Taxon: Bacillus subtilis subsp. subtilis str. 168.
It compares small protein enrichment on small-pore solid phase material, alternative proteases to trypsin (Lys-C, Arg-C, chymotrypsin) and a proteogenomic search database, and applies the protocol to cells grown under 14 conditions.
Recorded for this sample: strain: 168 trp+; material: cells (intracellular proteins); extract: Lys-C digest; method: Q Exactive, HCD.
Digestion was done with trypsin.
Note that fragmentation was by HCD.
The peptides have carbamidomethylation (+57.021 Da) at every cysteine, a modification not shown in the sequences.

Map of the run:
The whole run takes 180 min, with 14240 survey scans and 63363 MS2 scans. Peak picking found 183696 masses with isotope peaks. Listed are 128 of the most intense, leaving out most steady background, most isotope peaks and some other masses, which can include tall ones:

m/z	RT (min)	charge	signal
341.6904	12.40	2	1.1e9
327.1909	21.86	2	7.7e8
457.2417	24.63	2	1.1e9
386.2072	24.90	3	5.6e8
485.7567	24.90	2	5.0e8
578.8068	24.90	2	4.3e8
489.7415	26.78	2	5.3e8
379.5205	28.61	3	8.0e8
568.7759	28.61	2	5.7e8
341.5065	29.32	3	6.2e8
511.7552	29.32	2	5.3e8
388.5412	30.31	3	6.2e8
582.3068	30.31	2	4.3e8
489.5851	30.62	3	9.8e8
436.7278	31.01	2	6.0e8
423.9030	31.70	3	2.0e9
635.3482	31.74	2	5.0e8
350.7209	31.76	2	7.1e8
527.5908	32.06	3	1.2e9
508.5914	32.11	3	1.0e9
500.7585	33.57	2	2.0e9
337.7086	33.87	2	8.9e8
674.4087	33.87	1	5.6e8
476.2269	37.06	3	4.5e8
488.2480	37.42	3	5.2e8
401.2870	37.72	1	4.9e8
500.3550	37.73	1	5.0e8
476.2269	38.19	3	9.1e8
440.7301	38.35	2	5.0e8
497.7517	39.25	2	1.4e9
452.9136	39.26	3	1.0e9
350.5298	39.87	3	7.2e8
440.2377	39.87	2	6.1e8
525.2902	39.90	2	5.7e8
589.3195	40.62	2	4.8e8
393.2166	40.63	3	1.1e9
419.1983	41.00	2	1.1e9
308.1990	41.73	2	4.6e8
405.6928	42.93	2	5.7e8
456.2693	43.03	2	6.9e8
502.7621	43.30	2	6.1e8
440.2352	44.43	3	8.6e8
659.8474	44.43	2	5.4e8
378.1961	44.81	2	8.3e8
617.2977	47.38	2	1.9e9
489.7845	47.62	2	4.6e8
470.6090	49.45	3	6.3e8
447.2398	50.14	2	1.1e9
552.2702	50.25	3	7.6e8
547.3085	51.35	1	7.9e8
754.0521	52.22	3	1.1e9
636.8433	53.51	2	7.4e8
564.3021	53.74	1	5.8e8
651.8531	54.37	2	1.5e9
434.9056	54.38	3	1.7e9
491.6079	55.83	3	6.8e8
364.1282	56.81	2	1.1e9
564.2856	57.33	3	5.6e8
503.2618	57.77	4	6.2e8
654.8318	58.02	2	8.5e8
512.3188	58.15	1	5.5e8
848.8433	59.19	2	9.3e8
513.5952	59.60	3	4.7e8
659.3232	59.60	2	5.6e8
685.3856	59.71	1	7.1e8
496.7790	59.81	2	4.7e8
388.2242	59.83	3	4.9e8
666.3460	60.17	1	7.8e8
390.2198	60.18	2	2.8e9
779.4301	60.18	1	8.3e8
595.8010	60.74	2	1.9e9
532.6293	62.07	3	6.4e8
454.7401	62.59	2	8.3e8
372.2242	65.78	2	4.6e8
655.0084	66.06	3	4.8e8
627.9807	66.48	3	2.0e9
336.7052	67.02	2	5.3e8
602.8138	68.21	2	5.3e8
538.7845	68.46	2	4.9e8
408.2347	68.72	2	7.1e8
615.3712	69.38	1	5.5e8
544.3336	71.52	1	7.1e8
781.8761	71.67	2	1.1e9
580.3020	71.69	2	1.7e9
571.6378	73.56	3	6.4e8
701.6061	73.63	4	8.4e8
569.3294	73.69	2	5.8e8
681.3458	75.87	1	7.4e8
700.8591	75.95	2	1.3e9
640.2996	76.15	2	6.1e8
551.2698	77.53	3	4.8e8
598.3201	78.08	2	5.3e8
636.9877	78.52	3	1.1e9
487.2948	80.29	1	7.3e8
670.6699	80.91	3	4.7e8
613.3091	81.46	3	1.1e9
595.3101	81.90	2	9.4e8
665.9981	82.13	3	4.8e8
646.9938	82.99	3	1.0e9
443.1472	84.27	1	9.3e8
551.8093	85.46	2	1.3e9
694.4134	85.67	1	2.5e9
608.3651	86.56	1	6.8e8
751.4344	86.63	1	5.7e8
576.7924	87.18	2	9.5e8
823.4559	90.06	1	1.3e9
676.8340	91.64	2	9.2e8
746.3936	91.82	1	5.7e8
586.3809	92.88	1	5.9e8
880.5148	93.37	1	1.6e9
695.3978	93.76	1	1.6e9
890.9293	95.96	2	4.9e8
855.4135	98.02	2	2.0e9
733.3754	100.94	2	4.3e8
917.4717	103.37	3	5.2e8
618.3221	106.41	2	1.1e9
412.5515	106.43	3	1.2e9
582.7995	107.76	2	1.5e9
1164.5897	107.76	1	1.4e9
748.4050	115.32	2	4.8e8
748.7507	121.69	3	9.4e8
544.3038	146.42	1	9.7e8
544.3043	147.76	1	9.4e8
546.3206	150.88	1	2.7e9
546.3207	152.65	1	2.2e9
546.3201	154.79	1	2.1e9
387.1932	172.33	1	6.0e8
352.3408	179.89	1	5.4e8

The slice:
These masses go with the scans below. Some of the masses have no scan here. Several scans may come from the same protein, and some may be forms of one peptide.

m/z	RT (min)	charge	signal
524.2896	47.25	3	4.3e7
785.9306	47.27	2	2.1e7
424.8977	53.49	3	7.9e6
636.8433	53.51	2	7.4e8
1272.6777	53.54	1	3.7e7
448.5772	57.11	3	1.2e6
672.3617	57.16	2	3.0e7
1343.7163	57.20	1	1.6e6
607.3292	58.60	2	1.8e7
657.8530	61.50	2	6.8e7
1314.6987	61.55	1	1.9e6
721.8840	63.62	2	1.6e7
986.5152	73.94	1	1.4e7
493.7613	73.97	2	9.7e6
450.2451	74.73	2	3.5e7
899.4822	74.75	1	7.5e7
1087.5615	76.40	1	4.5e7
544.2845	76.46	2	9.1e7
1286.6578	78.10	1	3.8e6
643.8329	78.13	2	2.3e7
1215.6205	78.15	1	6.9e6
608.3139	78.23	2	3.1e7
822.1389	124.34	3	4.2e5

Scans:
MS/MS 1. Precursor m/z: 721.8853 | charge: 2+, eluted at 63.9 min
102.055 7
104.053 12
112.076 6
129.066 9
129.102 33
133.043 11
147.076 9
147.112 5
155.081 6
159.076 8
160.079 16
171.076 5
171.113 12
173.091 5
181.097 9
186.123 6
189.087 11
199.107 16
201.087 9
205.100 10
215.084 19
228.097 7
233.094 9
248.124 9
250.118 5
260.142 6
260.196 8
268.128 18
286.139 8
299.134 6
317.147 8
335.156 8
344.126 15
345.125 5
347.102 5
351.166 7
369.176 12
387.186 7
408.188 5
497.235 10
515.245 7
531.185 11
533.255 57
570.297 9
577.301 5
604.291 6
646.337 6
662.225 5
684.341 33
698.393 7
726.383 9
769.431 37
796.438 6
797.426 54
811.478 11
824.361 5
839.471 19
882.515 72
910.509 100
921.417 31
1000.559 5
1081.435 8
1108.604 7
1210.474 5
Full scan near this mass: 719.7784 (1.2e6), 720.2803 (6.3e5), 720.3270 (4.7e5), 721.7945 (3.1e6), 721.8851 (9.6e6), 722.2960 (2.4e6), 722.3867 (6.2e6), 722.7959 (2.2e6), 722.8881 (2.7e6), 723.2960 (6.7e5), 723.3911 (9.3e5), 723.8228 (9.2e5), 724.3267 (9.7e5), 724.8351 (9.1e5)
Putative peptide: ARAAAENIIPTSTGA
Confidence: high, 99%
Peaks accounted for:
102.055 7 imm E
104.053 12 unassigned
112.076 6 unassigned
129.066 9 y2-H2O
129.102 33 unassigned
133.043 11 unassigned
147.076 9 y2
147.112 5 unassigned
155.081 6 unassigned
159.076 8 unassigned
160.079 16 unassigned
171.076 5 unassigned
171.113 12 unassigned
173.091 5 unassigned
181.097 9 unassigned
186.123 6 unassigned
189.087 11 unassigned
199.107 16 unassigned
201.087 9 unassigned
205.100 10 unassigned
215.084 19 unassigned
228.097 7 unassigned
233.094 9 unassigned
248.124 9 y3
250.118 5 unassigned
260.142 6 unassigned
260.196 8 unassigned
268.128 18 internal PTS-H2O
286.139 8 internal PTS
299.134 6 unassigned
317.147 8 y4-H2O
335.156 8 y4
344.126 15 unassigned
345.125 5 unassigned
347.102 5 unassigned
351.166 7 unassigned
369.176 12 unassigned
387.186 7 internal PTST
408.188 5 unassigned
497.235 10 unassigned
515.245 7 y6-H2O
531.185 11 unassigned
533.255 57 y6
570.297 9 b6
577.301 5 unassigned
604.291 6 unassigned
646.337 6 y7
662.225 5 unassigned
684.341 33 b7
698.393 7 unassigned
726.383 9 unassigned
769.431 37 a8
796.438 6 unassigned
797.426 54 b8
811.478 11 unassigned
824.361 5 unassigned
839.471 19 unassigned
882.515 72 a9
910.509 100 b9
921.417 31 unassigned
1000.559 5 unassigned
1081.435 8 unassigned
1108.604 7 b11
1210.474 5 unassigned

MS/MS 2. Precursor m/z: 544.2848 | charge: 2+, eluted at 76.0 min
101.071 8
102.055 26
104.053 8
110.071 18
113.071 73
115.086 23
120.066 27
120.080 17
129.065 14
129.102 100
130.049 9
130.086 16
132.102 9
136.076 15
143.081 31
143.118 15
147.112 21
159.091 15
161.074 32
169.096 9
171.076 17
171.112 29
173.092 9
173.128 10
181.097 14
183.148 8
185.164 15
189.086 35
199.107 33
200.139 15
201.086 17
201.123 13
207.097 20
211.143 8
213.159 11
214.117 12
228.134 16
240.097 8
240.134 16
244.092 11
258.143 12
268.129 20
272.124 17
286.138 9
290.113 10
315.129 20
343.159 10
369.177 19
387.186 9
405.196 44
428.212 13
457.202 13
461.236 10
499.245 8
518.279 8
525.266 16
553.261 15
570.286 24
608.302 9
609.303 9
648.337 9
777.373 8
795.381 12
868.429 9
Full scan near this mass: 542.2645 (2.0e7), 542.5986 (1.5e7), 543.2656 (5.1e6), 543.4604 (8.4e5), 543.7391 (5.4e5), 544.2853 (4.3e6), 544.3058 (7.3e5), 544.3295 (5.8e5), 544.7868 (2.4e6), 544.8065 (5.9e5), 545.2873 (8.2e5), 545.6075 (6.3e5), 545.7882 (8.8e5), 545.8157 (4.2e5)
Putative peptide: AAAENIIPTST
Confidence: high, 99%
Peaks accounted for:
101.071 8 unassigned
102.055 26 y1-H2O
104.053 8 unassigned
110.071 18 unassigned
113.071 73 unassigned
115.086 23 a2
120.066 27 y1
120.080 17 unassigned
129.065 14 unassigned
129.102 100 unassigned
130.049 9 unassigned
130.086 16 unassigned
132.102 9 unassigned
136.076 15 unassigned
143.081 31 b2
143.118 15 unassigned
147.112 21 unassigned
159.091 15 unassigned
161.074 32 unassigned
169.096 9 unassigned
171.076 17 unassigned
171.112 29 unassigned
173.092 9 unassigned
173.128 10 unassigned
181.097 14 unassigned
183.148 8 unassigned
185.164 15 unassigned
189.086 35 y2-H2O
199.107 33 unassigned
200.139 15 unassigned
201.086 17 unassigned
201.123 13 unassigned
207.097 20 y2
211.143 8 unassigned
213.159 11 unassigned
214.117 12 b3
228.134 16 unassigned
240.097 8 unassigned
240.134 16 unassigned
244.092 11 unassigned
258.143 12 unassigned
268.129 20 internal PTS-H2O
272.124 17 internal AAE
286.138 9 internal PTS
290.113 10 unassigned
315.129 20 internal AEN
343.159 10 b4
369.177 19 unassigned
387.186 9 y4-H2O
405.196 44 y4
428.212 13 internal AENI
457.202 13 b5
461.236 10 unassigned
499.245 8 unassigned
518.279 8 y5
525.266 16 unassigned
553.261 15 b6-NH3
570.286 24 b6
608.302 9 unassigned
609.303 9 unassigned
648.337 9 unassigned
777.373 8 unassigned
795.381 12 unassigned
868.429 9 unassigned

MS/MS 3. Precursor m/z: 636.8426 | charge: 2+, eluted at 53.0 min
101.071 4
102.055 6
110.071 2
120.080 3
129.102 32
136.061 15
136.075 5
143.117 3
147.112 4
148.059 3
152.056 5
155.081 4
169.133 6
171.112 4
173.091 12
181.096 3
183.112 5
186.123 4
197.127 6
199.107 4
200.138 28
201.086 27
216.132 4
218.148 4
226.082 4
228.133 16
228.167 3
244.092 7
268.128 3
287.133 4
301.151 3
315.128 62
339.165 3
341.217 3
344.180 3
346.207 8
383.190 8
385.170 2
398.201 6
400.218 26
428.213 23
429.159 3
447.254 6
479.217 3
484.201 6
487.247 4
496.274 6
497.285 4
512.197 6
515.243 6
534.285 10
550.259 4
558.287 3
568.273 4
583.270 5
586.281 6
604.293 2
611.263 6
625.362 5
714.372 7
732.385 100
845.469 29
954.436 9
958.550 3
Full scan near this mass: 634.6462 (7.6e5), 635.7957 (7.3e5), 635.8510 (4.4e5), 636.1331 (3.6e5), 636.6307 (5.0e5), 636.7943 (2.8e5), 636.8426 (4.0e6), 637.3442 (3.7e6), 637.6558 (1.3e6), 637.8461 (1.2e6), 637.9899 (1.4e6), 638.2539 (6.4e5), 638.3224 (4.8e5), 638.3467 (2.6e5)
Putative peptide: AENIIPTSTGAAK
Confidence: high, 99%
Peaks accounted for:
101.071 4 unassigned
102.055 6 imm E
110.071 2 unassigned
120.080 3 unassigned
129.102 32 y1-H2O
136.061 15 unassigned
136.075 5 unassigned
143.117 3 unassigned
147.112 4 y1
148.059 3 unassigned
152.056 5 unassigned
155.081 4 unassigned
169.133 6 unassigned
171.112 4 internal PT-CO
173.091 12 a2
181.096 3 internal PT-H2O
183.112 5 unassigned
186.123 4 unassigned
197.127 6 unassigned
199.107 4 internal PT
200.138 28 y2-H2O
201.086 27 b2
216.132 4 unassigned
218.148 4 y2
226.082 4 internal EN-H2O
228.133 16 internal NI
228.167 3 unassigned
244.092 7 internal EN
268.128 3 unassigned
287.133 4 a3
301.151 3 internal TGAA
315.128 62 b3
339.165 3 unassigned
341.217 3 internal NII
344.180 3 unassigned
346.207 8 y4
383.190 8 unassigned
385.170 2 unassigned
398.201 6 unassigned
400.218 26 a4
428.213 23 b4
429.159 3 unassigned
447.254 6 y5
479.217 3 unassigned
484.201 6 unassigned
487.247 4 unassigned
496.274 6 unassigned
497.285 4 unassigned
512.197 6 unassigned
515.243 6 internal PTSTGA
534.285 10 y6
550.259 4 unassigned
558.287 3 unassigned
568.273 4 unassigned
583.270 5 unassigned
586.281 6 unassigned
604.293 2 unassigned
611.263 6 unassigned
625.362 5 unassigned
714.372 7 y8-H2O
732.385 100 y8
845.469 29 y9
954.436 9 unassigned
958.550 3 y10

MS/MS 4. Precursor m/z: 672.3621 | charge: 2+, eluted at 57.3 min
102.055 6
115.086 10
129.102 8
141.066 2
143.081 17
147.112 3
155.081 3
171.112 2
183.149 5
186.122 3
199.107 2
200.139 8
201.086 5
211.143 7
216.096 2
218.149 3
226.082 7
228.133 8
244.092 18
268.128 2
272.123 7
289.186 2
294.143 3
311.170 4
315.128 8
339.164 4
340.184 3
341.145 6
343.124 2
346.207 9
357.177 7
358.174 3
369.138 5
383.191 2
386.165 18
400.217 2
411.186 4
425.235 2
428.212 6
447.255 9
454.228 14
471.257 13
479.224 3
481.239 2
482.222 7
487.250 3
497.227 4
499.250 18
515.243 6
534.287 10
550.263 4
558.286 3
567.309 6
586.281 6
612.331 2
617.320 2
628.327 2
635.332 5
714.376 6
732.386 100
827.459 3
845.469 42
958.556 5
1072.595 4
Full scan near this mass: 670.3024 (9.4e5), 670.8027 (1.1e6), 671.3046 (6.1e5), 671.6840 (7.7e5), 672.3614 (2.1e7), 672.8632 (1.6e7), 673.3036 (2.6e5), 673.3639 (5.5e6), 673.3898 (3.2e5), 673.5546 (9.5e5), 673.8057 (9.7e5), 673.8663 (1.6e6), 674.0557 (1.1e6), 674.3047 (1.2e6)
Against scan 3, the neutral mass is about 71.04 Da heavier. The peaks in common include scan 3's y1, y2, y4, y5, y6, y8, y9 and y10. Shifted by that mass: that scan's b2 to 272.123 (b3 here), b3 to 386.165 (b4 here), b4 to 499.250 (b5 here).
Putative peptide: AAENIIPTSTGAAK
Confidence: high, 99%
Peaks accounted for:
102.055 6 imm E
115.086 10 a2
129.102 8 y1-H2O
141.066 2 unassigned
143.081 17 b2
147.112 3 y1
155.081 3 unassigned
171.112 2 internal PT-CO
183.149 5 internal IP-CO
186.122 3 unassigned
199.107 2 internal PT
200.139 8 y2-H2O
201.086 5 internal AE
211.143 7 internal IP
216.096 2 internal EN-CO
218.149 3 y2
226.082 7 internal EN-H2O
228.133 8 internal NI
244.092 18 internal EN
268.128 2 unassigned
272.123 7 b3
289.186 2 y3
294.143 3 unassigned
311.170 4 unassigned
315.128 8 internal AEN
339.164 4 internal ENI-H2O
340.184 3 unassigned
341.145 6 unassigned
343.124 2 unassigned
346.207 9 y4
357.177 7 internal ENI
358.174 3 unassigned
369.138 5 b4-NH3
383.191 2 unassigned
386.165 18 b4
400.217 2 unassigned
411.186 4 unassigned
425.235 2 unassigned
428.212 6 internal AENI
447.255 9 y5
454.228 14 unassigned
471.257 13 a5
479.224 3 unassigned
481.239 2 b5-H2O
482.222 7 b5-NH3
487.250 3 unassigned
497.227 4 unassigned
499.250 18 b5
515.243 6 internal PTSTGA
534.287 10 y6
550.263 4 unassigned
558.286 3 unassigned
567.309 6 unassigned
586.281 6 unassigned
612.331 2 b6
617.320 2 y7-H2O
628.327 2 y13-NH3++
635.332 5 y7
714.376 6 y8-H2O
732.386 100 y8
827.459 3 y9-H2O
845.469 42 y9
958.556 5 y10
1072.595 4 y11

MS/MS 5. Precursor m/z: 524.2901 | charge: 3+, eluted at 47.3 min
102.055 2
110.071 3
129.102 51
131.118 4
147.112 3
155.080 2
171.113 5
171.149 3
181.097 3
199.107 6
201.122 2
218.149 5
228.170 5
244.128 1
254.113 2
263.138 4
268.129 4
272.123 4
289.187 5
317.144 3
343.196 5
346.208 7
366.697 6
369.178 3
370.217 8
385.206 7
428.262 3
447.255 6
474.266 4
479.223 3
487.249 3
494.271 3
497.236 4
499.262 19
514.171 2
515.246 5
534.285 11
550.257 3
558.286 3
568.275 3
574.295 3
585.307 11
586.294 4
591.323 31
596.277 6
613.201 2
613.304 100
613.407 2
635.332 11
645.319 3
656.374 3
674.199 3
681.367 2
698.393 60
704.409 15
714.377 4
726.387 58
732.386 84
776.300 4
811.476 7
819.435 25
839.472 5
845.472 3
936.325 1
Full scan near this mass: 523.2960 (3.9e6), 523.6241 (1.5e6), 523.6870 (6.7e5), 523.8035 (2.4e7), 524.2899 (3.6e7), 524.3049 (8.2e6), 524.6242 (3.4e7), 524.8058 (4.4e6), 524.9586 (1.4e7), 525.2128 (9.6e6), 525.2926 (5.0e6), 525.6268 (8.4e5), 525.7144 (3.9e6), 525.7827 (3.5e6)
Against scan 4, this peptide measures about 227.14 Da heavier. The peaks in common include scan 4's y2, y3, y4, y5, y6, y7, y8 and y9. Shifted by that mass: that scan's b2 to 370.217 (b4 here), b3 to 499.262 (b5 here), b4 to 613.304 (b6 here), b5 to 726.387 (b7 here), b6 to 839.472 (b8 here).
Putative peptide: RAAAENIIPTSTGAAK
Confidence: high, 99%
Peaks accounted for:
102.055 2 imm E
110.071 3 unassigned
129.102 51 y1-H2O
131.118 4 unassigned
147.112 3 y1
155.080 2 unassigned
171.113 5 internal PT-CO
171.149 3 unassigned
181.097 3 internal PT-H2O
199.107 6 internal PT
201.122 2 y2-NH3
218.149 5 y2
228.170 5 unassigned
244.128 1 unassigned
254.113 2 internal AAE-H2O
263.138 4 unassigned
268.129 4 unassigned
272.123 4 internal AAE
289.187 5 y3
317.144 3 internal STGA
343.196 5 unassigned
346.208 7 y4
366.697 6 y8++
369.178 3 unassigned
370.217 8 b4
385.206 7 unassigned
428.262 3 unassigned
447.255 6 y5
474.266 4 unassigned
479.223 3 unassigned
487.249 3 unassigned
494.271 3 unassigned
497.236 4 unassigned
499.262 19 b5
514.171 2 unassigned
515.246 5 internal PTSTGA
534.285 11 y6
550.257 3 unassigned
558.286 3 unassigned
568.275 3 unassigned
574.295 3 unassigned
585.307 11 a6
586.294 4 unassigned
591.323 31 unassigned
596.277 6 b6-NH3
613.201 2 unassigned
613.304 100 b6
613.407 2 unassigned
635.332 11 y7
645.319 3 unassigned
656.374 3 unassigned
674.199 3 unassigned
681.367 2 unassigned
698.393 60 a7
704.409 15 unassigned
714.377 4 y8-H2O
726.387 58 b7
732.386 84 y8
776.300 4 unassigned
811.476 7 a8
819.435 25 unassigned
839.472 5 b8
845.472 3 y9
936.325 1 unassigned

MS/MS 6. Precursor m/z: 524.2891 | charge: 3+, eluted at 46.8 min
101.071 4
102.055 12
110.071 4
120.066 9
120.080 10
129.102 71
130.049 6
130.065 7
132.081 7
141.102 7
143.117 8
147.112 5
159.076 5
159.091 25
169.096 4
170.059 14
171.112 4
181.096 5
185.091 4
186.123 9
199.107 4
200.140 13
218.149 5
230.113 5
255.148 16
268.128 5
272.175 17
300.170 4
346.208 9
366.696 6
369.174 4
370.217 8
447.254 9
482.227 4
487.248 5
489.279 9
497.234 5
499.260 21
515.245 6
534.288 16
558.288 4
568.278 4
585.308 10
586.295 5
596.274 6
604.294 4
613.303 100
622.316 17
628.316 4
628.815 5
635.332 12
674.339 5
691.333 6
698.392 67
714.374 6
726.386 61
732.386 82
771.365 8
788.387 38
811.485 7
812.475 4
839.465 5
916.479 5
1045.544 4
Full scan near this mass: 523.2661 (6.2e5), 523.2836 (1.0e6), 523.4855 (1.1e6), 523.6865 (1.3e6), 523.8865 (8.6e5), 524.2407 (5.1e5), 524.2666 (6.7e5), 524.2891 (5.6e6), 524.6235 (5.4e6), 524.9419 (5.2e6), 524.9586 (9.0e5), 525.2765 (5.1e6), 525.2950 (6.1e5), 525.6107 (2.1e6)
Same precursor as scan 5. Shared peaks include scan 5's y1, y2, y4, y5, y6, y7, y8 and y8++.
Putative peptide: RAAAENIIPTSTGAAK
Confidence: high, 99%
Peaks accounted for:
101.071 4 unassigned
102.055 12 imm E
110.071 4 unassigned
120.066 9 unassigned
120.080 10 unassigned
129.102 71 y1-H2O
130.049 6 unassigned
130.065 7 unassigned
132.081 7 unassigned
141.102 7 unassigned
143.117 8 unassigned
147.112 5 y1
159.076 5 internal TG
159.091 25 unassigned
169.096 4 unassigned
170.059 14 unassigned
171.112 4 internal PT-CO
181.096 5 internal PT-H2O
185.091 4 unassigned
186.123 9 unassigned
199.107 4 internal PT
200.140 13 y2-H2O
218.149 5 y2
230.113 5 internal TGA
255.148 16 unassigned
268.128 5 unassigned
272.175 17 unassigned
300.170 4 unassigned
346.208 9 y4
366.696 6 y8++
369.174 4 unassigned
370.217 8 b4
447.254 9 y5
482.227 4 unassigned
487.248 5 unassigned
489.279 9 unassigned
497.234 5 unassigned
499.260 21 b5
515.245 6 internal PTSTGA
534.288 16 y6
558.288 4 unassigned
568.278 4 unassigned
585.308 10 a6
586.295 5 unassigned
596.274 6 b6-NH3
604.294 4 unassigned
613.303 100 b6
622.316 17 unassigned
628.316 4 unassigned
628.815 5 unassigned
635.332 12 y7
674.339 5 unassigned
691.333 6 unassigned
698.392 67 a7
714.374 6 y8-H2O
726.386 61 b7
732.386 82 y8
771.365 8 unassigned
788.387 38 unassigned
811.485 7 unassigned
812.475 4 unassigned
839.465 5 b8
916.479 5 unassigned
1045.544 4 unassigned

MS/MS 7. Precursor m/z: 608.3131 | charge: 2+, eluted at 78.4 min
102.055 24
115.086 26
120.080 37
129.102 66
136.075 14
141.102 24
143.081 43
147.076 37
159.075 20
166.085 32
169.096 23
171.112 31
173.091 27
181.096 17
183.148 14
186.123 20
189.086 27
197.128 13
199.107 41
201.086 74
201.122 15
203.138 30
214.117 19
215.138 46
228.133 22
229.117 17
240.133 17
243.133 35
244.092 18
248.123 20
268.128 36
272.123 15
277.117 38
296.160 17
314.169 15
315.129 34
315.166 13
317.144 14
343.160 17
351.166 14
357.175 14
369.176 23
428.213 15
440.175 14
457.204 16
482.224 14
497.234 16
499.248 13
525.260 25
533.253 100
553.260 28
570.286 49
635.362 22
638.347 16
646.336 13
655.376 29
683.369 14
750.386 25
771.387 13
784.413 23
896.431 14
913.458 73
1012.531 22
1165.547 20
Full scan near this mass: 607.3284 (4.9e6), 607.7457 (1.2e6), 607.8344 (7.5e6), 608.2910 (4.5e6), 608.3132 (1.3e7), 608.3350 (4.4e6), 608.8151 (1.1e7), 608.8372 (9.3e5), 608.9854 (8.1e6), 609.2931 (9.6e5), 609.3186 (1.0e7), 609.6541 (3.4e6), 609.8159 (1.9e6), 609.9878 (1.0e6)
Compared with scan 2, this peptide measures about 128.06 Da heavier. The peaks in common include that scan's b2, b3, b4, b5 and b6. Moved by the same mass: that scan's y1 to 248.123 (y3 here), y4 to 533.253 (y6 here), y5 to 646.336 (y7 here).
Putative peptide: AAAENIIPTSTGA
Confidence: high, 99%
Peaks accounted for:
102.055 24 imm E
115.086 26 a2
120.080 37 unassigned
129.102 66 unassigned
136.075 14 unassigned
141.102 24 unassigned
143.081 43 b2
147.076 37 y2
159.075 20 unassigned
166.085 32 unassigned
169.096 23 unassigned
171.112 31 unassigned
173.091 27 unassigned
181.096 17 unassigned
183.148 14 unassigned
186.123 20 a3
189.086 27 unassigned
197.128 13 unassigned
199.107 41 unassigned
201.086 74 unassigned
201.122 15 unassigned
203.138 30 unassigned
214.117 19 b3
215.138 46 unassigned
228.133 22 unassigned
229.117 17 unassigned
240.133 17 unassigned
243.133 35 unassigned
244.092 18 unassigned
248.123 20 y3
268.128 36 unassigned
272.123 15 internal AAE
277.117 38 unassigned
296.160 17 unassigned
314.169 15 unassigned
315.129 34 internal AEN
315.166 13 a4
317.144 14 y4-H2O
343.160 17 b4
351.166 14 unassigned
357.175 14 internal ENI
369.176 23 unassigned
428.213 15 internal AENI
440.175 14 b5-NH3
457.204 16 b5
482.224 14 unassigned
497.234 16 unassigned
499.248 13 unassigned
525.260 25 unassigned
533.253 100 y6
553.260 28 b6-NH3
570.286 49 b6
635.362 22 unassigned
638.347 16 unassigned
646.336 13 y7
655.376 29 a7
683.369 14 b7
750.386 25 unassigned
771.387 13 unassigned
784.413 23 unassigned
896.431 14 unassigned
913.458 73 unassigned
1012.531 22 unassigned
1165.547 20 unassigned

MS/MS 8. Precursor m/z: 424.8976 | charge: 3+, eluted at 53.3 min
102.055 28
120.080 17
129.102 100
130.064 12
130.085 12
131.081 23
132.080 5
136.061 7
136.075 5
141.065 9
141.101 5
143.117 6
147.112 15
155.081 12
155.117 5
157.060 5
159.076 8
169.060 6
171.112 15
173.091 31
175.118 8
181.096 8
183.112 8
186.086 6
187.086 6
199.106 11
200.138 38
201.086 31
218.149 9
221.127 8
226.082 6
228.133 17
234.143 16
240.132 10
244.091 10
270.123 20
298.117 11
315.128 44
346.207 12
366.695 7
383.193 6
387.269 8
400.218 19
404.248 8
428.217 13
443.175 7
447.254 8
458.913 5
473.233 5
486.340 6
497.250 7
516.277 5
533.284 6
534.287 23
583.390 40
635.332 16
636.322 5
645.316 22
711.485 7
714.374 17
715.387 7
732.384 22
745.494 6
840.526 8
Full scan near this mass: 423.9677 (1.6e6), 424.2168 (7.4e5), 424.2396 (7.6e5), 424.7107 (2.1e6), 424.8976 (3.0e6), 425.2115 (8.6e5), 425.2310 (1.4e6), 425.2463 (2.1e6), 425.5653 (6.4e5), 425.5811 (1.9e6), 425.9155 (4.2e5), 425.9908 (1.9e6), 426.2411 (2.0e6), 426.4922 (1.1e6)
Same neutral mass as scan 3, in a different charge state and at about the same time. The peaks in common include scan 3's b3, b4, y1, y2, y4, y5, y6 and y8.
Putative peptide: AENIIPTSTGAAK
Confidence: high, 99%
Peaks accounted for:
102.055 28 imm E
120.080 17 unassigned
129.102 100 y1-H2O
130.064 12 unassigned
130.085 12 y1-NH3
131.081 23 unassigned
132.080 5 unassigned
136.061 7 unassigned
136.075 5 unassigned
141.065 9 unassigned
141.101 5 unassigned
143.117 6 unassigned
147.112 15 y1
155.081 12 unassigned
155.117 5 unassigned
157.060 5 unassigned
159.076 8 unassigned
169.060 6 unassigned
171.112 15 unassigned
173.091 31 a2
175.118 8 unassigned
181.096 8 unassigned
183.112 8 unassigned
186.086 6 unassigned
187.086 6 unassigned
199.106 11 unassigned
200.138 38 y2-H2O
201.086 31 b2
218.149 9 y2
221.127 8 unassigned
226.082 6 unassigned
228.133 17 unassigned
234.143 16 unassigned
240.132 10 unassigned
244.091 10 unassigned
270.123 20 unassigned
298.117 11 unassigned
315.128 44 b3
346.207 12 y4
366.695 7 y8++
383.193 6 unassigned
387.269 8 unassigned
400.218 19 a4
404.248 8 unassigned
428.217 13 b4
443.175 7 unassigned
447.254 8 y5
458.913 5 unassigned
473.233 5 unassigned
486.340 6 unassigned
497.250 7 unassigned
516.277 5 y6-H2O
533.284 6 unassigned
534.287 23 y6
583.390 40 unassigned
635.332 16 y7
636.322 5 unassigned
645.316 22 unassigned
711.485 7 unassigned
714.374 17 y8-H2O
715.387 7 unassigned
732.384 22 y8
745.494 6 unassigned
840.526 8 unassigned

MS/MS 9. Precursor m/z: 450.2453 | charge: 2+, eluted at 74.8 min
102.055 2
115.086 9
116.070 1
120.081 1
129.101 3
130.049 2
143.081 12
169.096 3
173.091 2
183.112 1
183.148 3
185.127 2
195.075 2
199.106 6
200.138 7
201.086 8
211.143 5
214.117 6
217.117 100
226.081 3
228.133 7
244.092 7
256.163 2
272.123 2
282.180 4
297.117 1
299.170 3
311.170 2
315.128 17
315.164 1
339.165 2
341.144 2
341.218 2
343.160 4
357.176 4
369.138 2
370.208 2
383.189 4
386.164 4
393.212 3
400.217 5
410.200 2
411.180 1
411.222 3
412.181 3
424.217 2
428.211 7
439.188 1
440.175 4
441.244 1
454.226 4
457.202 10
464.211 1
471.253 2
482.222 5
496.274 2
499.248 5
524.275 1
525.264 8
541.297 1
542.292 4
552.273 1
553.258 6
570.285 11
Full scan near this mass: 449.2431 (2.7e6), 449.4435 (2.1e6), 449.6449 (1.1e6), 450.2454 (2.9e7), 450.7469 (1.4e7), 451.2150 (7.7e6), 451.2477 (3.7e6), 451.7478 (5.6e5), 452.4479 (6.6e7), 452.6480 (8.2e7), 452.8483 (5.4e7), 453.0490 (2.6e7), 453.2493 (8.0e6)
Against scan 2, the neutral mass is about 188.08 Da lighter. The peaks in common include scan 2's b2, b3, b4, b5 and b6. Moved by the same mass: scan 2's y4 to 217.117 (y2 here).
Putative peptide: AAAENIIPT
Confidence: high, 99%
Peaks accounted for:
102.055 2 y1-H2O
115.086 9 a2
116.070 1 unassigned
120.081 1 unassigned
129.101 3 unassigned
130.049 2 unassigned
143.081 12 b2
169.096 3 unassigned
173.091 2 internal AE-CO
183.112 1 unassigned
183.148 3 internal IP-CO
185.127 2 unassigned
195.075 2 unassigned
199.106 6 y2-H2O
200.138 7 internal NI-CO
201.086 8 internal AE
211.143 5 internal IP
214.117 6 b3
217.117 100 y2
226.081 3 internal EN-H2O
228.133 7 internal NI
244.092 7 internal EN
256.163 2 unassigned
272.123 2 internal AAE
282.180 4 unassigned
297.117 1 internal AEN-H2O
299.170 3 unassigned
311.170 2 unassigned
315.128 17 internal AEN
315.164 1 a4
339.165 2 internal ENI-H2O
341.144 2 unassigned
341.218 2 internal NII
343.160 4 b4
357.176 4 internal ENI
369.138 2 unassigned
370.208 2 unassigned
383.189 4 unassigned
386.164 4 internal AAEN
393.212 3 unassigned
400.217 5 unassigned
410.200 2 unassigned
411.180 1 unassigned
411.222 3 unassigned
412.181 3 unassigned
424.217 2 unassigned
428.211 7 internal AENI
439.188 1 b5-H2O
440.175 4 b5-NH3
441.244 1 unassigned
454.226 4 unassigned
457.202 10 b5
464.211 1 unassigned
471.253 2 unassigned
482.222 5 unassigned
496.274 2 unassigned
499.248 5 unassigned
524.275 1 unassigned
525.264 8 unassigned
541.297 1 unassigned
542.292 4 a6
552.273 1 b6-H2O
553.258 6 b6-NH3
570.285 11 b6

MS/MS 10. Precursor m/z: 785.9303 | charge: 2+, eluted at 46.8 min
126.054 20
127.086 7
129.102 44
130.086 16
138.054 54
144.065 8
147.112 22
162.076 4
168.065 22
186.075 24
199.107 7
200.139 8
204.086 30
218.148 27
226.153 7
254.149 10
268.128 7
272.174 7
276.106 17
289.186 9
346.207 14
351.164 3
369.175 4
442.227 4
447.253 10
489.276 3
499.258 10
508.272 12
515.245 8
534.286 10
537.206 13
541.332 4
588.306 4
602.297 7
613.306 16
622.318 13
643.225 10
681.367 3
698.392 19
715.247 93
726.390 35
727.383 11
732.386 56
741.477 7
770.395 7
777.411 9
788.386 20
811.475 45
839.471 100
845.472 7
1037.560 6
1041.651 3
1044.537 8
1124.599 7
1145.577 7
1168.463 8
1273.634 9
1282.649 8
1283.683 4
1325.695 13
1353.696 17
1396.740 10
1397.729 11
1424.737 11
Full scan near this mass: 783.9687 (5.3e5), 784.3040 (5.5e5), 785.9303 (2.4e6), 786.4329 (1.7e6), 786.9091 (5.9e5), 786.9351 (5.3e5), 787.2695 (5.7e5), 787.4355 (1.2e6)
The same neutral mass as scan 6, in a different charge state and at about the same time. The peaks in common include scan 6's b7, b8, y1, y2, y4, y5, y6 and y8.
Putative peptide: RAAAENIIPTSTGAAK
Confidence: high, 99%
Peaks accounted for:
126.054 20 unassigned
127.086 7 unassigned
129.102 44 y1-H2O
130.086 16 y1-NH3
138.054 54 unassigned
144.065 8 unassigned
147.112 22 y1
162.076 4 unassigned
168.065 22 unassigned
186.075 24 unassigned
199.107 7 internal PT
200.139 8 y2-H2O
204.086 30 unassigned
218.148 27 y2
226.153 7 unassigned
254.149 10 unassigned
268.128 7 unassigned
272.174 7 unassigned
276.106 17 unassigned
289.186 9 y3
346.207 14 y4
351.164 3 unassigned
369.175 4 unassigned
442.227 4 unassigned
447.253 10 y5
489.276 3 unassigned
499.258 10 b5
508.272 12 unassigned
515.245 8 internal PTSTGA
534.286 10 y6
537.206 13 unassigned
541.332 4 unassigned
588.306 4 unassigned
602.297 7 unassigned
613.306 16 b6
622.318 13 unassigned
643.225 10 unassigned
681.367 3 unassigned
698.392 19 a7
715.247 93 unassigned
726.390 35 b7
727.383 11 unassigned
732.386 56 y8
741.477 7 unassigned
770.395 7 unassigned
777.411 9 prec-NH3++
788.386 20 unassigned
811.475 45 a8
839.471 100 b8
845.472 7 y9
1037.560 6 b10
1041.651 3 unassigned
1044.537 8 unassigned
1124.599 7 b11
1145.577 7 unassigned
1168.463 8 unassigned
1273.634 9 unassigned
1282.649 8 unassigned
1283.683 4 unassigned
1325.695 13 y14-H2O
1353.696 17 b14
1396.740 10 y15-H2O
1397.729 11 y15-NH3
1424.737 11 b15

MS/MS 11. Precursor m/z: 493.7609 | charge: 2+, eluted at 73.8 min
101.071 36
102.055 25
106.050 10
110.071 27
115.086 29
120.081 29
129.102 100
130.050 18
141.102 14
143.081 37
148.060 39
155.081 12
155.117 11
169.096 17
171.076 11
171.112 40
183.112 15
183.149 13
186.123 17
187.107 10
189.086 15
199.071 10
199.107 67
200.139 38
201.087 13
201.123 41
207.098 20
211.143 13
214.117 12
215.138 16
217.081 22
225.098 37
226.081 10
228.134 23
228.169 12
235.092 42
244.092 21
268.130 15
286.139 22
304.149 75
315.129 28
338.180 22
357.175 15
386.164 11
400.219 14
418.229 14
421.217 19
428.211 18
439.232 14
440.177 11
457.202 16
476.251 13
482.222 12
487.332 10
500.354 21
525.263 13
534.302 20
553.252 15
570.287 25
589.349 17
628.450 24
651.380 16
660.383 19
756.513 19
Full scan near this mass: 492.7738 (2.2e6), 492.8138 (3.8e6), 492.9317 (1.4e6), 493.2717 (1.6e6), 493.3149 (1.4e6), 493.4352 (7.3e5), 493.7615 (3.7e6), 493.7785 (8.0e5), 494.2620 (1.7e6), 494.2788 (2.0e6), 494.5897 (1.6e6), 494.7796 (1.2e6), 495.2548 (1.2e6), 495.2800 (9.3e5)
Relative to scan 9, this peptide measures about 87.03 Da heavier. The peaks in common include that scan's b2, b3, b5 and b6. Shifted by that mass: scan 9's y2 to 304.149 (y3 here).
Putative peptide: AAAENIIPTS
Confidence: high, 99%
Peaks accounted for:
101.071 36 unassigned
102.055 25 imm E
106.050 10 y1
110.071 27 unassigned
115.086 29 a2
120.081 29 unassigned
129.102 100 unassigned
130.050 18 unassigned
141.102 14 unassigned
143.081 37 b2
148.060 39 unassigned
155.081 12 unassigned
155.117 11 unassigned
169.096 17 unassigned
171.076 11 unassigned
171.112 40 unassigned
183.112 15 unassigned
183.149 13 unassigned
186.123 17 a3
187.107 10 unassigned
189.086 15 y2-H2O
199.071 10 unassigned
199.107 67 unassigned
200.139 38 unassigned
201.087 13 unassigned
201.123 41 unassigned
207.098 20 y2
211.143 13 unassigned
214.117 12 b3
215.138 16 unassigned
217.081 22 unassigned
225.098 37 unassigned
226.081 10 unassigned
228.134 23 unassigned
228.169 12 unassigned
235.092 42 unassigned
244.092 21 unassigned
268.130 15 unassigned
286.139 22 y3-H2O
304.149 75 y3
315.129 28 internal AEN
338.180 22 unassigned
357.175 15 internal ENI
386.164 11 internal AAEN
400.219 14 unassigned
418.229 14 unassigned
421.217 19 unassigned
428.211 18 internal AENI
439.232 14 unassigned
440.177 11 b5-NH3
457.202 16 b5
476.251 13 unassigned
482.222 12 unassigned
487.332 10 unassigned
500.354 21 unassigned
525.263 13 unassigned
534.302 20 unassigned
553.252 15 unassigned
570.287 25 b6
589.349 17 unassigned
628.450 24 unassigned
651.380 16 unassigned
660.383 19 unassigned
756.513 19 unassigned

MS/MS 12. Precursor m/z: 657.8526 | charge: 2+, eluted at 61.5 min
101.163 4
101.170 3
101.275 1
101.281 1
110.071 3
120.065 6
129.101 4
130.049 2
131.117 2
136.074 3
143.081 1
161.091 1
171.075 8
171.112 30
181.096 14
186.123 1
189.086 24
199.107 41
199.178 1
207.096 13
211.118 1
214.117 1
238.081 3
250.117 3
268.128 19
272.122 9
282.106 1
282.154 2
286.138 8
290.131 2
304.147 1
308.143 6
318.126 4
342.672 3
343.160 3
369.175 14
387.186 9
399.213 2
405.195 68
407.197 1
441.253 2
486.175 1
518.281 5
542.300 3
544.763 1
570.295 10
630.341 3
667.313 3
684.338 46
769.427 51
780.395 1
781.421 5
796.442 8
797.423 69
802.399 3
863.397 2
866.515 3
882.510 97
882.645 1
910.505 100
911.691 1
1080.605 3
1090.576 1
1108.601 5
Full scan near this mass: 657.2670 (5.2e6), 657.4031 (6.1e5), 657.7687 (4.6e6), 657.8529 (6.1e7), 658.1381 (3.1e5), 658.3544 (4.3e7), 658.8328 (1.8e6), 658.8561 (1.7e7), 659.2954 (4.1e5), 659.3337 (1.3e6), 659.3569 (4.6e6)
Compared with scan 1, the neutral mass is about 128.07 Da lighter. Shared peaks include scan 1's b6, b7, b8, b9 and b11. Moved by the same mass: that scan's y4 to 207.096 (y2 here), y6 to 405.195 (y4 here), y7 to 518.281 (y5 here).
Putative peptide: ARAAAENIIPTST
Confidence: high, 99%
Peaks accounted for:
101.163 4 unassigned
101.170 3 unassigned
101.275 1 unassigned
101.281 1 unassigned
110.071 3 unassigned
120.065 6 y1
129.101 4 unassigned
130.049 2 unassigned
131.117 2 unassigned
136.074 3 unassigned
143.081 1 internal AA
161.091 1 unassigned
171.075 8 unassigned
171.112 30 internal PT-CO
181.096 14 internal PT-H2O
186.123 1 unassigned
189.086 24 y2-H2O
199.107 41 internal PT
199.178 1 unassigned
207.096 13 y2
211.118 1 b2-NH3
214.117 1 internal AAA
238.081 3 unassigned
250.117 3 unassigned
268.128 19 internal PTS-H2O
272.122 9 internal AAE
282.106 1 unassigned
282.154 2 b3-NH3
286.138 8 internal PTS
290.131 2 y3-H2O
304.147 1 unassigned
308.143 6 y3
318.126 4 unassigned
342.672 3 b7++
343.160 3 internal AAAE
369.175 14 unassigned
387.186 9 y4-H2O
399.213 2 b8++
405.195 68 y4
407.197 1 unassigned
441.253 2 b5
486.175 1 unassigned
518.281 5 y5
542.300 3 a6
544.763 1 unassigned
570.295 10 b6
630.341 3 unassigned
667.313 3 b7-NH3
684.338 46 b7
769.427 51 a8
780.395 1 b8-NH3
781.421 5 unassigned
796.442 8 unassigned
797.423 69 b8
802.399 3 unassigned
863.397 2 unassigned
866.515 3 unassigned
882.510 97 a9
882.645 1 unassigned
910.505 100 b9
911.691 1 unassigned
1080.605 3 a11
1090.576 1 unassigned
1108.601 5 b11

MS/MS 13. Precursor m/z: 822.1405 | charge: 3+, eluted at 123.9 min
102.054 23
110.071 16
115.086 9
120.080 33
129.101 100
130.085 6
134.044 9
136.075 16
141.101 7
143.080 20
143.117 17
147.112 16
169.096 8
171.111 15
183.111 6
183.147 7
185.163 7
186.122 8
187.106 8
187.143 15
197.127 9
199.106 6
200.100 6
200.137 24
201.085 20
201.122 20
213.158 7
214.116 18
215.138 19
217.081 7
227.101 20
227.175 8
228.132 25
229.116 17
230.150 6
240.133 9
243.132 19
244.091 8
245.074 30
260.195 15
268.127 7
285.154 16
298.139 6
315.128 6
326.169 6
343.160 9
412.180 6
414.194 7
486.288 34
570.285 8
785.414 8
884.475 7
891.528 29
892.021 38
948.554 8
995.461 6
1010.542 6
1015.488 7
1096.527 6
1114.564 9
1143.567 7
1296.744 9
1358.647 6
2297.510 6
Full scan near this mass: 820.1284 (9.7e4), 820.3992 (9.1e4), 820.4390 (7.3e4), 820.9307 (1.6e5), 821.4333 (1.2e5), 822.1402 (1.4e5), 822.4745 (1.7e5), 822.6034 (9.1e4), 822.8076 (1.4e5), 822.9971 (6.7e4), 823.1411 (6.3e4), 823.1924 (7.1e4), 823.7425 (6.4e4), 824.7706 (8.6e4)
Compared with scan 7, this peptide measures about 1248.79 Da heavier. Shared peaks include scan 7's b2, b3, b4 and b6.
Putative peptide: AAAENIIPTSTGAAKAVSLVLPELK
Confidence: fairly high, 90%
Peaks accounted for:
102.054 23 imm E
110.071 16 unassigned
115.086 9 a2
120.080 33 unassigned
129.101 100 y1-H2O
130.085 6 y1-NH3
134.044 9 unassigned
136.075 16 unassigned
141.101 7 unassigned
143.080 20 b2
143.117 17 unassigned
147.112 16 y1
169.096 8 unassigned
171.111 15 unassigned
183.111 6 unassigned
183.147 7 unassigned
185.163 7 unassigned
186.122 8 a3
187.106 8 unassigned
187.143 15 unassigned
197.127 9 unassigned
199.106 6 unassigned
200.100 6 unassigned
200.137 24 unassigned
201.085 20 unassigned
201.122 20 unassigned
213.158 7 unassigned
214.116 18 b3
215.138 19 unassigned
217.081 7 unassigned
227.101 20 unassigned
227.175 8 unassigned
228.132 25 unassigned
229.116 17 unassigned
230.150 6 unassigned
240.133 9 unassigned
243.132 19 unassigned
244.091 8 unassigned
245.074 30 unassigned
260.195 15 y2
268.127 7 unassigned
285.154 16 unassigned
298.139 6 unassigned
315.128 6 unassigned
326.169 6 unassigned
343.160 9 b4
412.180 6 unassigned
414.194 7 unassigned
486.288 34 y4
570.285 8 b6
785.414 8 unassigned
884.475 7 unassigned
891.528 29 unassigned
892.021 38 unassigned
948.554 8 unassigned
995.461 6 unassigned
1010.542 6 unassigned
1015.488 7 unassigned
1096.527 6 unassigned
1114.564 9 unassigned
1143.567 7 unassigned
1296.744 9 unassigned
1358.647 6 unassigned
2297.510 6 unassigned

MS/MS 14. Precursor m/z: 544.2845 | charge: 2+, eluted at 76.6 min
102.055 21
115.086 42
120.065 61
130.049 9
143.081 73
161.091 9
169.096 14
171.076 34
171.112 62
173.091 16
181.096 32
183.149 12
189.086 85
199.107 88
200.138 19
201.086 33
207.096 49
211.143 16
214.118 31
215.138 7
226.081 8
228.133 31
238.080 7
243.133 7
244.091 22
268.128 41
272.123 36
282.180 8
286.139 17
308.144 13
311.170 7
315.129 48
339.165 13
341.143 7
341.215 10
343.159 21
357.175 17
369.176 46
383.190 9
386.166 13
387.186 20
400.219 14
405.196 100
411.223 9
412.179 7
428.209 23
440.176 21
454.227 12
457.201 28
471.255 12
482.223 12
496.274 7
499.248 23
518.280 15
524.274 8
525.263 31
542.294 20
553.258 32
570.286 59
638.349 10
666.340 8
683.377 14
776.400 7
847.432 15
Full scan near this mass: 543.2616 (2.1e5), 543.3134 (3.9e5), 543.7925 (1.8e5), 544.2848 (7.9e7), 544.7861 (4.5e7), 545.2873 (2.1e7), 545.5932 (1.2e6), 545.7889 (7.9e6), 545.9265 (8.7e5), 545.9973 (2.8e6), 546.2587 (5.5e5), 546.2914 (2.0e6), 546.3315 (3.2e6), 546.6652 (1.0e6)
Same precursor as scan 2. Shared peaks include that scan's b3, b4, b5, b6, y1, y2, y4 and y5.
Putative peptide: AAAENIIPTST
Confidence: high, 99%
Peaks accounted for:
102.055 21 y1-H2O
115.086 42 a2
120.065 61 y1
130.049 9 unassigned
143.081 73 b2
161.091 9 unassigned
169.096 14 unassigned
171.076 34 unassigned
171.112 62 internal PT-CO
173.091 16 internal AE-CO
181.096 32 internal PT-H2O
183.149 12 internal IP-CO
189.086 85 y2-H2O
199.107 88 internal PT
200.138 19 internal NI-CO
201.086 33 internal AE
207.096 49 y2
211.143 16 internal IP
214.118 31 b3
215.138 7 unassigned
226.081 8 internal EN-H2O
228.133 31 internal NI
238.080 7 unassigned
243.133 7 unassigned
244.091 22 internal EN
268.128 41 internal PTS-H2O
272.123 36 internal AAE
282.180 8 unassigned
286.139 17 internal PTS
308.144 13 y3
311.170 7 unassigned
315.129 48 internal AEN
339.165 13 internal ENI-H2O
341.143 7 unassigned
341.215 10 internal NII
343.159 21 b4
357.175 17 internal ENI
369.176 46 unassigned
383.190 9 unassigned
386.166 13 internal AAEN
387.186 20 y4-H2O
400.219 14 unassigned
405.196 100 y4
411.223 9 unassigned
412.179 7 unassigned
428.209 23 internal AENI
440.176 21 b5-NH3
454.227 12 unassigned
457.201 28 b5
471.255 12 unassigned
482.223 12 unassigned
496.274 7 unassigned
499.248 23 unassigned
518.280 15 y5
524.274 8 unassigned
525.263 31 unassigned
542.294 20 a6
553.258 32 b6-NH3
570.286 59 b6
638.349 10 unassigned
666.340 8 b7-NH3
683.377 14 unassigned
776.400 7 unassigned
847.432 15 unassigned

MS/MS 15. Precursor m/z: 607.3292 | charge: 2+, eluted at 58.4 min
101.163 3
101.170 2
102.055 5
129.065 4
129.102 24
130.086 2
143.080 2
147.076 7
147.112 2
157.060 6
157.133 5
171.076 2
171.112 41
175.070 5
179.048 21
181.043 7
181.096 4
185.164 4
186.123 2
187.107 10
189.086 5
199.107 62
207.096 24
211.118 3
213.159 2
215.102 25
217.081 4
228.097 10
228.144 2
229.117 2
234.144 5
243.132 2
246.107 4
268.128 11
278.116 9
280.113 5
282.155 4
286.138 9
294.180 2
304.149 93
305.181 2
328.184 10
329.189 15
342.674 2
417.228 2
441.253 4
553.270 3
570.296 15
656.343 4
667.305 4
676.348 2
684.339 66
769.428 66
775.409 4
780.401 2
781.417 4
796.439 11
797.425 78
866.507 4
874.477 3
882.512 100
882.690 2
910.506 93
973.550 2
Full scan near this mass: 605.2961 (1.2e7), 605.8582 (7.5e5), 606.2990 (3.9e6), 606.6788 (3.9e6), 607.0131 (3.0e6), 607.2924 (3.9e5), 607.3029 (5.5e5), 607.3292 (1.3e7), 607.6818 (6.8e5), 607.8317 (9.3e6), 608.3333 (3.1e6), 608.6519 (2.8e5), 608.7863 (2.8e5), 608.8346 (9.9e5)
Compared with scan 12, the neutral mass is about 101.05 Da lighter. Recurring here: that scan's b5, b6, b7, b7++, b8 and b9. Moved by the same mass: that scan's y3 to 207.096 (y2 here), y4 to 304.149 (y3 here), y5 to 417.228 (y4 here).
Putative peptide: ARAAAENIIPTS
Confidence: high, 99%
Peaks accounted for:
101.163 3 unassigned
101.170 2 unassigned
102.055 5 imm E
129.065 4 unassigned
129.102 24 unassigned
130.086 2 unassigned
143.080 2 internal AA
147.076 7 unassigned
147.112 2 unassigned
157.060 6 unassigned
157.133 5 unassigned
171.076 2 unassigned
171.112 41 internal PT-CO
175.070 5 unassigned
179.048 21 unassigned
181.043 7 unassigned
181.096 4 internal PT-H2O
185.164 4 unassigned
186.123 2 unassigned
187.107 10 unassigned
189.086 5 y2-H2O
199.107 62 internal PT
207.096 24 y2
211.118 3 b2-NH3
213.159 2 unassigned
215.102 25 unassigned
217.081 4 unassigned
228.097 10 unassigned
228.144 2 b2
229.117 2 unassigned
234.144 5 unassigned
243.132 2 unassigned
246.107 4 unassigned
268.128 11 unassigned
278.116 9 unassigned
280.113 5 unassigned
282.155 4 b3-NH3
286.138 9 y3-H2O
294.180 2 unassigned
304.149 93 y3
305.181 2 unassigned
328.184 10 unassigned
329.189 15 unassigned
342.674 2 b7++
417.228 2 y4
441.253 4 b5
553.270 3 b6-NH3
570.296 15 b6
656.343 4 a7
667.305 4 unassigned
676.348 2 unassigned
684.339 66 b7
769.428 66 a8
775.409 4 unassigned
780.401 2 b8-NH3
781.417 4 unassigned
796.439 11 unassigned
797.425 78 b8
866.507 4 unassigned
874.477 3 unassigned
882.512 100 a9
882.690 2 unassigned
910.506 93 b9
973.550 2 unassigned

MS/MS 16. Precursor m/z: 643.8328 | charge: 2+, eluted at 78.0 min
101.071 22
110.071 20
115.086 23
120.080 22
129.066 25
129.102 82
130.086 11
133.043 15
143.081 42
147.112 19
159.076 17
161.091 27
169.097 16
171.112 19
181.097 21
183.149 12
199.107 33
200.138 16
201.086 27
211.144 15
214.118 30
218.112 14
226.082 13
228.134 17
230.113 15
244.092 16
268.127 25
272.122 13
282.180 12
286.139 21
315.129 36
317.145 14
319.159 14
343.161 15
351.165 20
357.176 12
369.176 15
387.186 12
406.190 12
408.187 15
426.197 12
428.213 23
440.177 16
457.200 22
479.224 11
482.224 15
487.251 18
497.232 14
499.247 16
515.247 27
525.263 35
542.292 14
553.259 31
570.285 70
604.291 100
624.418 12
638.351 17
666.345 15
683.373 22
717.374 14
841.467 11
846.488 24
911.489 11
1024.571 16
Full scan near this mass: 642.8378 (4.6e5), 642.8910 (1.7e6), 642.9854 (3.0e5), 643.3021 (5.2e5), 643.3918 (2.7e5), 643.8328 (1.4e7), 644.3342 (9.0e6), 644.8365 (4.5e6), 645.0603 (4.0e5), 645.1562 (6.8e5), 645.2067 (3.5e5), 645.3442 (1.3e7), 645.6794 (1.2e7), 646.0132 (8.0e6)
Relative to scan 7, the neutral mass is about 71.04 Da heavier. Shared peaks include scan 7's b2, b3, b4, b5, b6 and b7. Shifted by that mass: scan 7's y2 to 218.112 (y3 here), y3 to 319.159 (y4 here), y6 to 604.291 (y7 here), y7 to 717.374 (y8 here).
Putative peptide: AAAENIIPTSTGAA
Confidence: high, 99%
Peaks accounted for:
101.071 22 unassigned
110.071 20 unassigned
115.086 23 a2
120.080 22 unassigned
129.066 25 unassigned
129.102 82 unassigned
130.086 11 unassigned
133.043 15 unassigned
143.081 42 b2
147.112 19 unassigned
159.076 17 unassigned
161.091 27 y2
169.097 16 unassigned
171.112 19 unassigned
181.097 21 unassigned
183.149 12 unassigned
199.107 33 unassigned
200.138 16 unassigned
201.086 27 unassigned
211.144 15 unassigned
214.118 30 b3
218.112 14 y3
226.082 13 unassigned
228.134 17 unassigned
230.113 15 internal TGA
244.092 16 unassigned
268.127 25 internal PTS-H2O
272.122 13 internal AAE
282.180 12 unassigned
286.139 21 internal PTS
315.129 36 internal AEN
317.145 14 internal STGA
319.159 14 y4
343.161 15 b4
351.165 20 unassigned
357.176 12 internal ENI
369.176 15 unassigned
387.186 12 internal PTST
406.190 12 y5
408.187 15 unassigned
426.197 12 unassigned
428.213 23 internal AENI
440.177 16 b5-NH3
457.200 22 b5
479.224 11 unassigned
482.224 15 unassigned
487.251 18 unassigned
497.232 14 unassigned
499.247 16 unassigned
515.247 27 internal PTSTGA
525.263 35 unassigned
542.292 14 a6
553.259 31 b6-NH3
570.285 70 b6
604.291 100 y7
624.418 12 unassigned
638.351 17 unassigned
666.345 15 b7-NH3
683.373 22 b7
717.374 14 y8
841.467 11 unassigned
846.488 24 unassigned
911.489 11 unassigned
1024.571 16 unassigned

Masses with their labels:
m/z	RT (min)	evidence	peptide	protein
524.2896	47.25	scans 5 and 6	RAAAENIIPTSTGAAK	gapA
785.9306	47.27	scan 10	RAAAENIIPTSTGAAK	gapA
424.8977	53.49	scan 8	AENIIPTSTGAAK	gapA
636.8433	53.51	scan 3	AENIIPTSTGAAK	gapA
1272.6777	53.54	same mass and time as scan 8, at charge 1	AENIIPTSTGAAK	gapA
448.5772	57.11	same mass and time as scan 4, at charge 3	AAENIIPTSTGAAK	gapA
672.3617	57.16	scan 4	AAENIIPTSTGAAK	gapA
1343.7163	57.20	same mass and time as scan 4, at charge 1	AAENIIPTSTGAAK	gapA
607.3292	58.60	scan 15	ARAAAENIIPTS	gapA
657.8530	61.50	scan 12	ARAAAENIIPTST	gapA
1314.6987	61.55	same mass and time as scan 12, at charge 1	ARAAAENIIPTST	gapA
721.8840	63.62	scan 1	ARAAAENIIPTSTGA	gapA
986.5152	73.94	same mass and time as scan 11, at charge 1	AAAENIIPTS	gapA
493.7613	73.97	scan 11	AAAENIIPTS	gapA
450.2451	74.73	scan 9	AAAENIIPT	gapA
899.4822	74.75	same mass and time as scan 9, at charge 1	AAAENIIPT	gapA
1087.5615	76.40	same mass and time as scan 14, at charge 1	AAAENIIPTST	gapA
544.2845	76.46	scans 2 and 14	AAAENIIPTST	gapA
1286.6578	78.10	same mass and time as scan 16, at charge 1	AAAENIIPTSTGAA	gapA
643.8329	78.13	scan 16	AAAENIIPTSTGAA	gapA
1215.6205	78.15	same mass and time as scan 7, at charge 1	AAAENIIPTSTGA	gapA
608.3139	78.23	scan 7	AAAENIIPTSTGA	gapA
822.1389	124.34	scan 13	AAAENIIPTSTGAAKAVSLVLPELK	gapA

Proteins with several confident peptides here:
- Scans 1, 2, 3, 4, 5, 6, 7, 8, 9, 10, 11, 12, 13, 14, 15 and 16: 12 peptides of Glyceraldehyde-3-phosphate dehydrogenase 1 (gapA, P09124). These scans cover residues 198-224 of its 335 residues.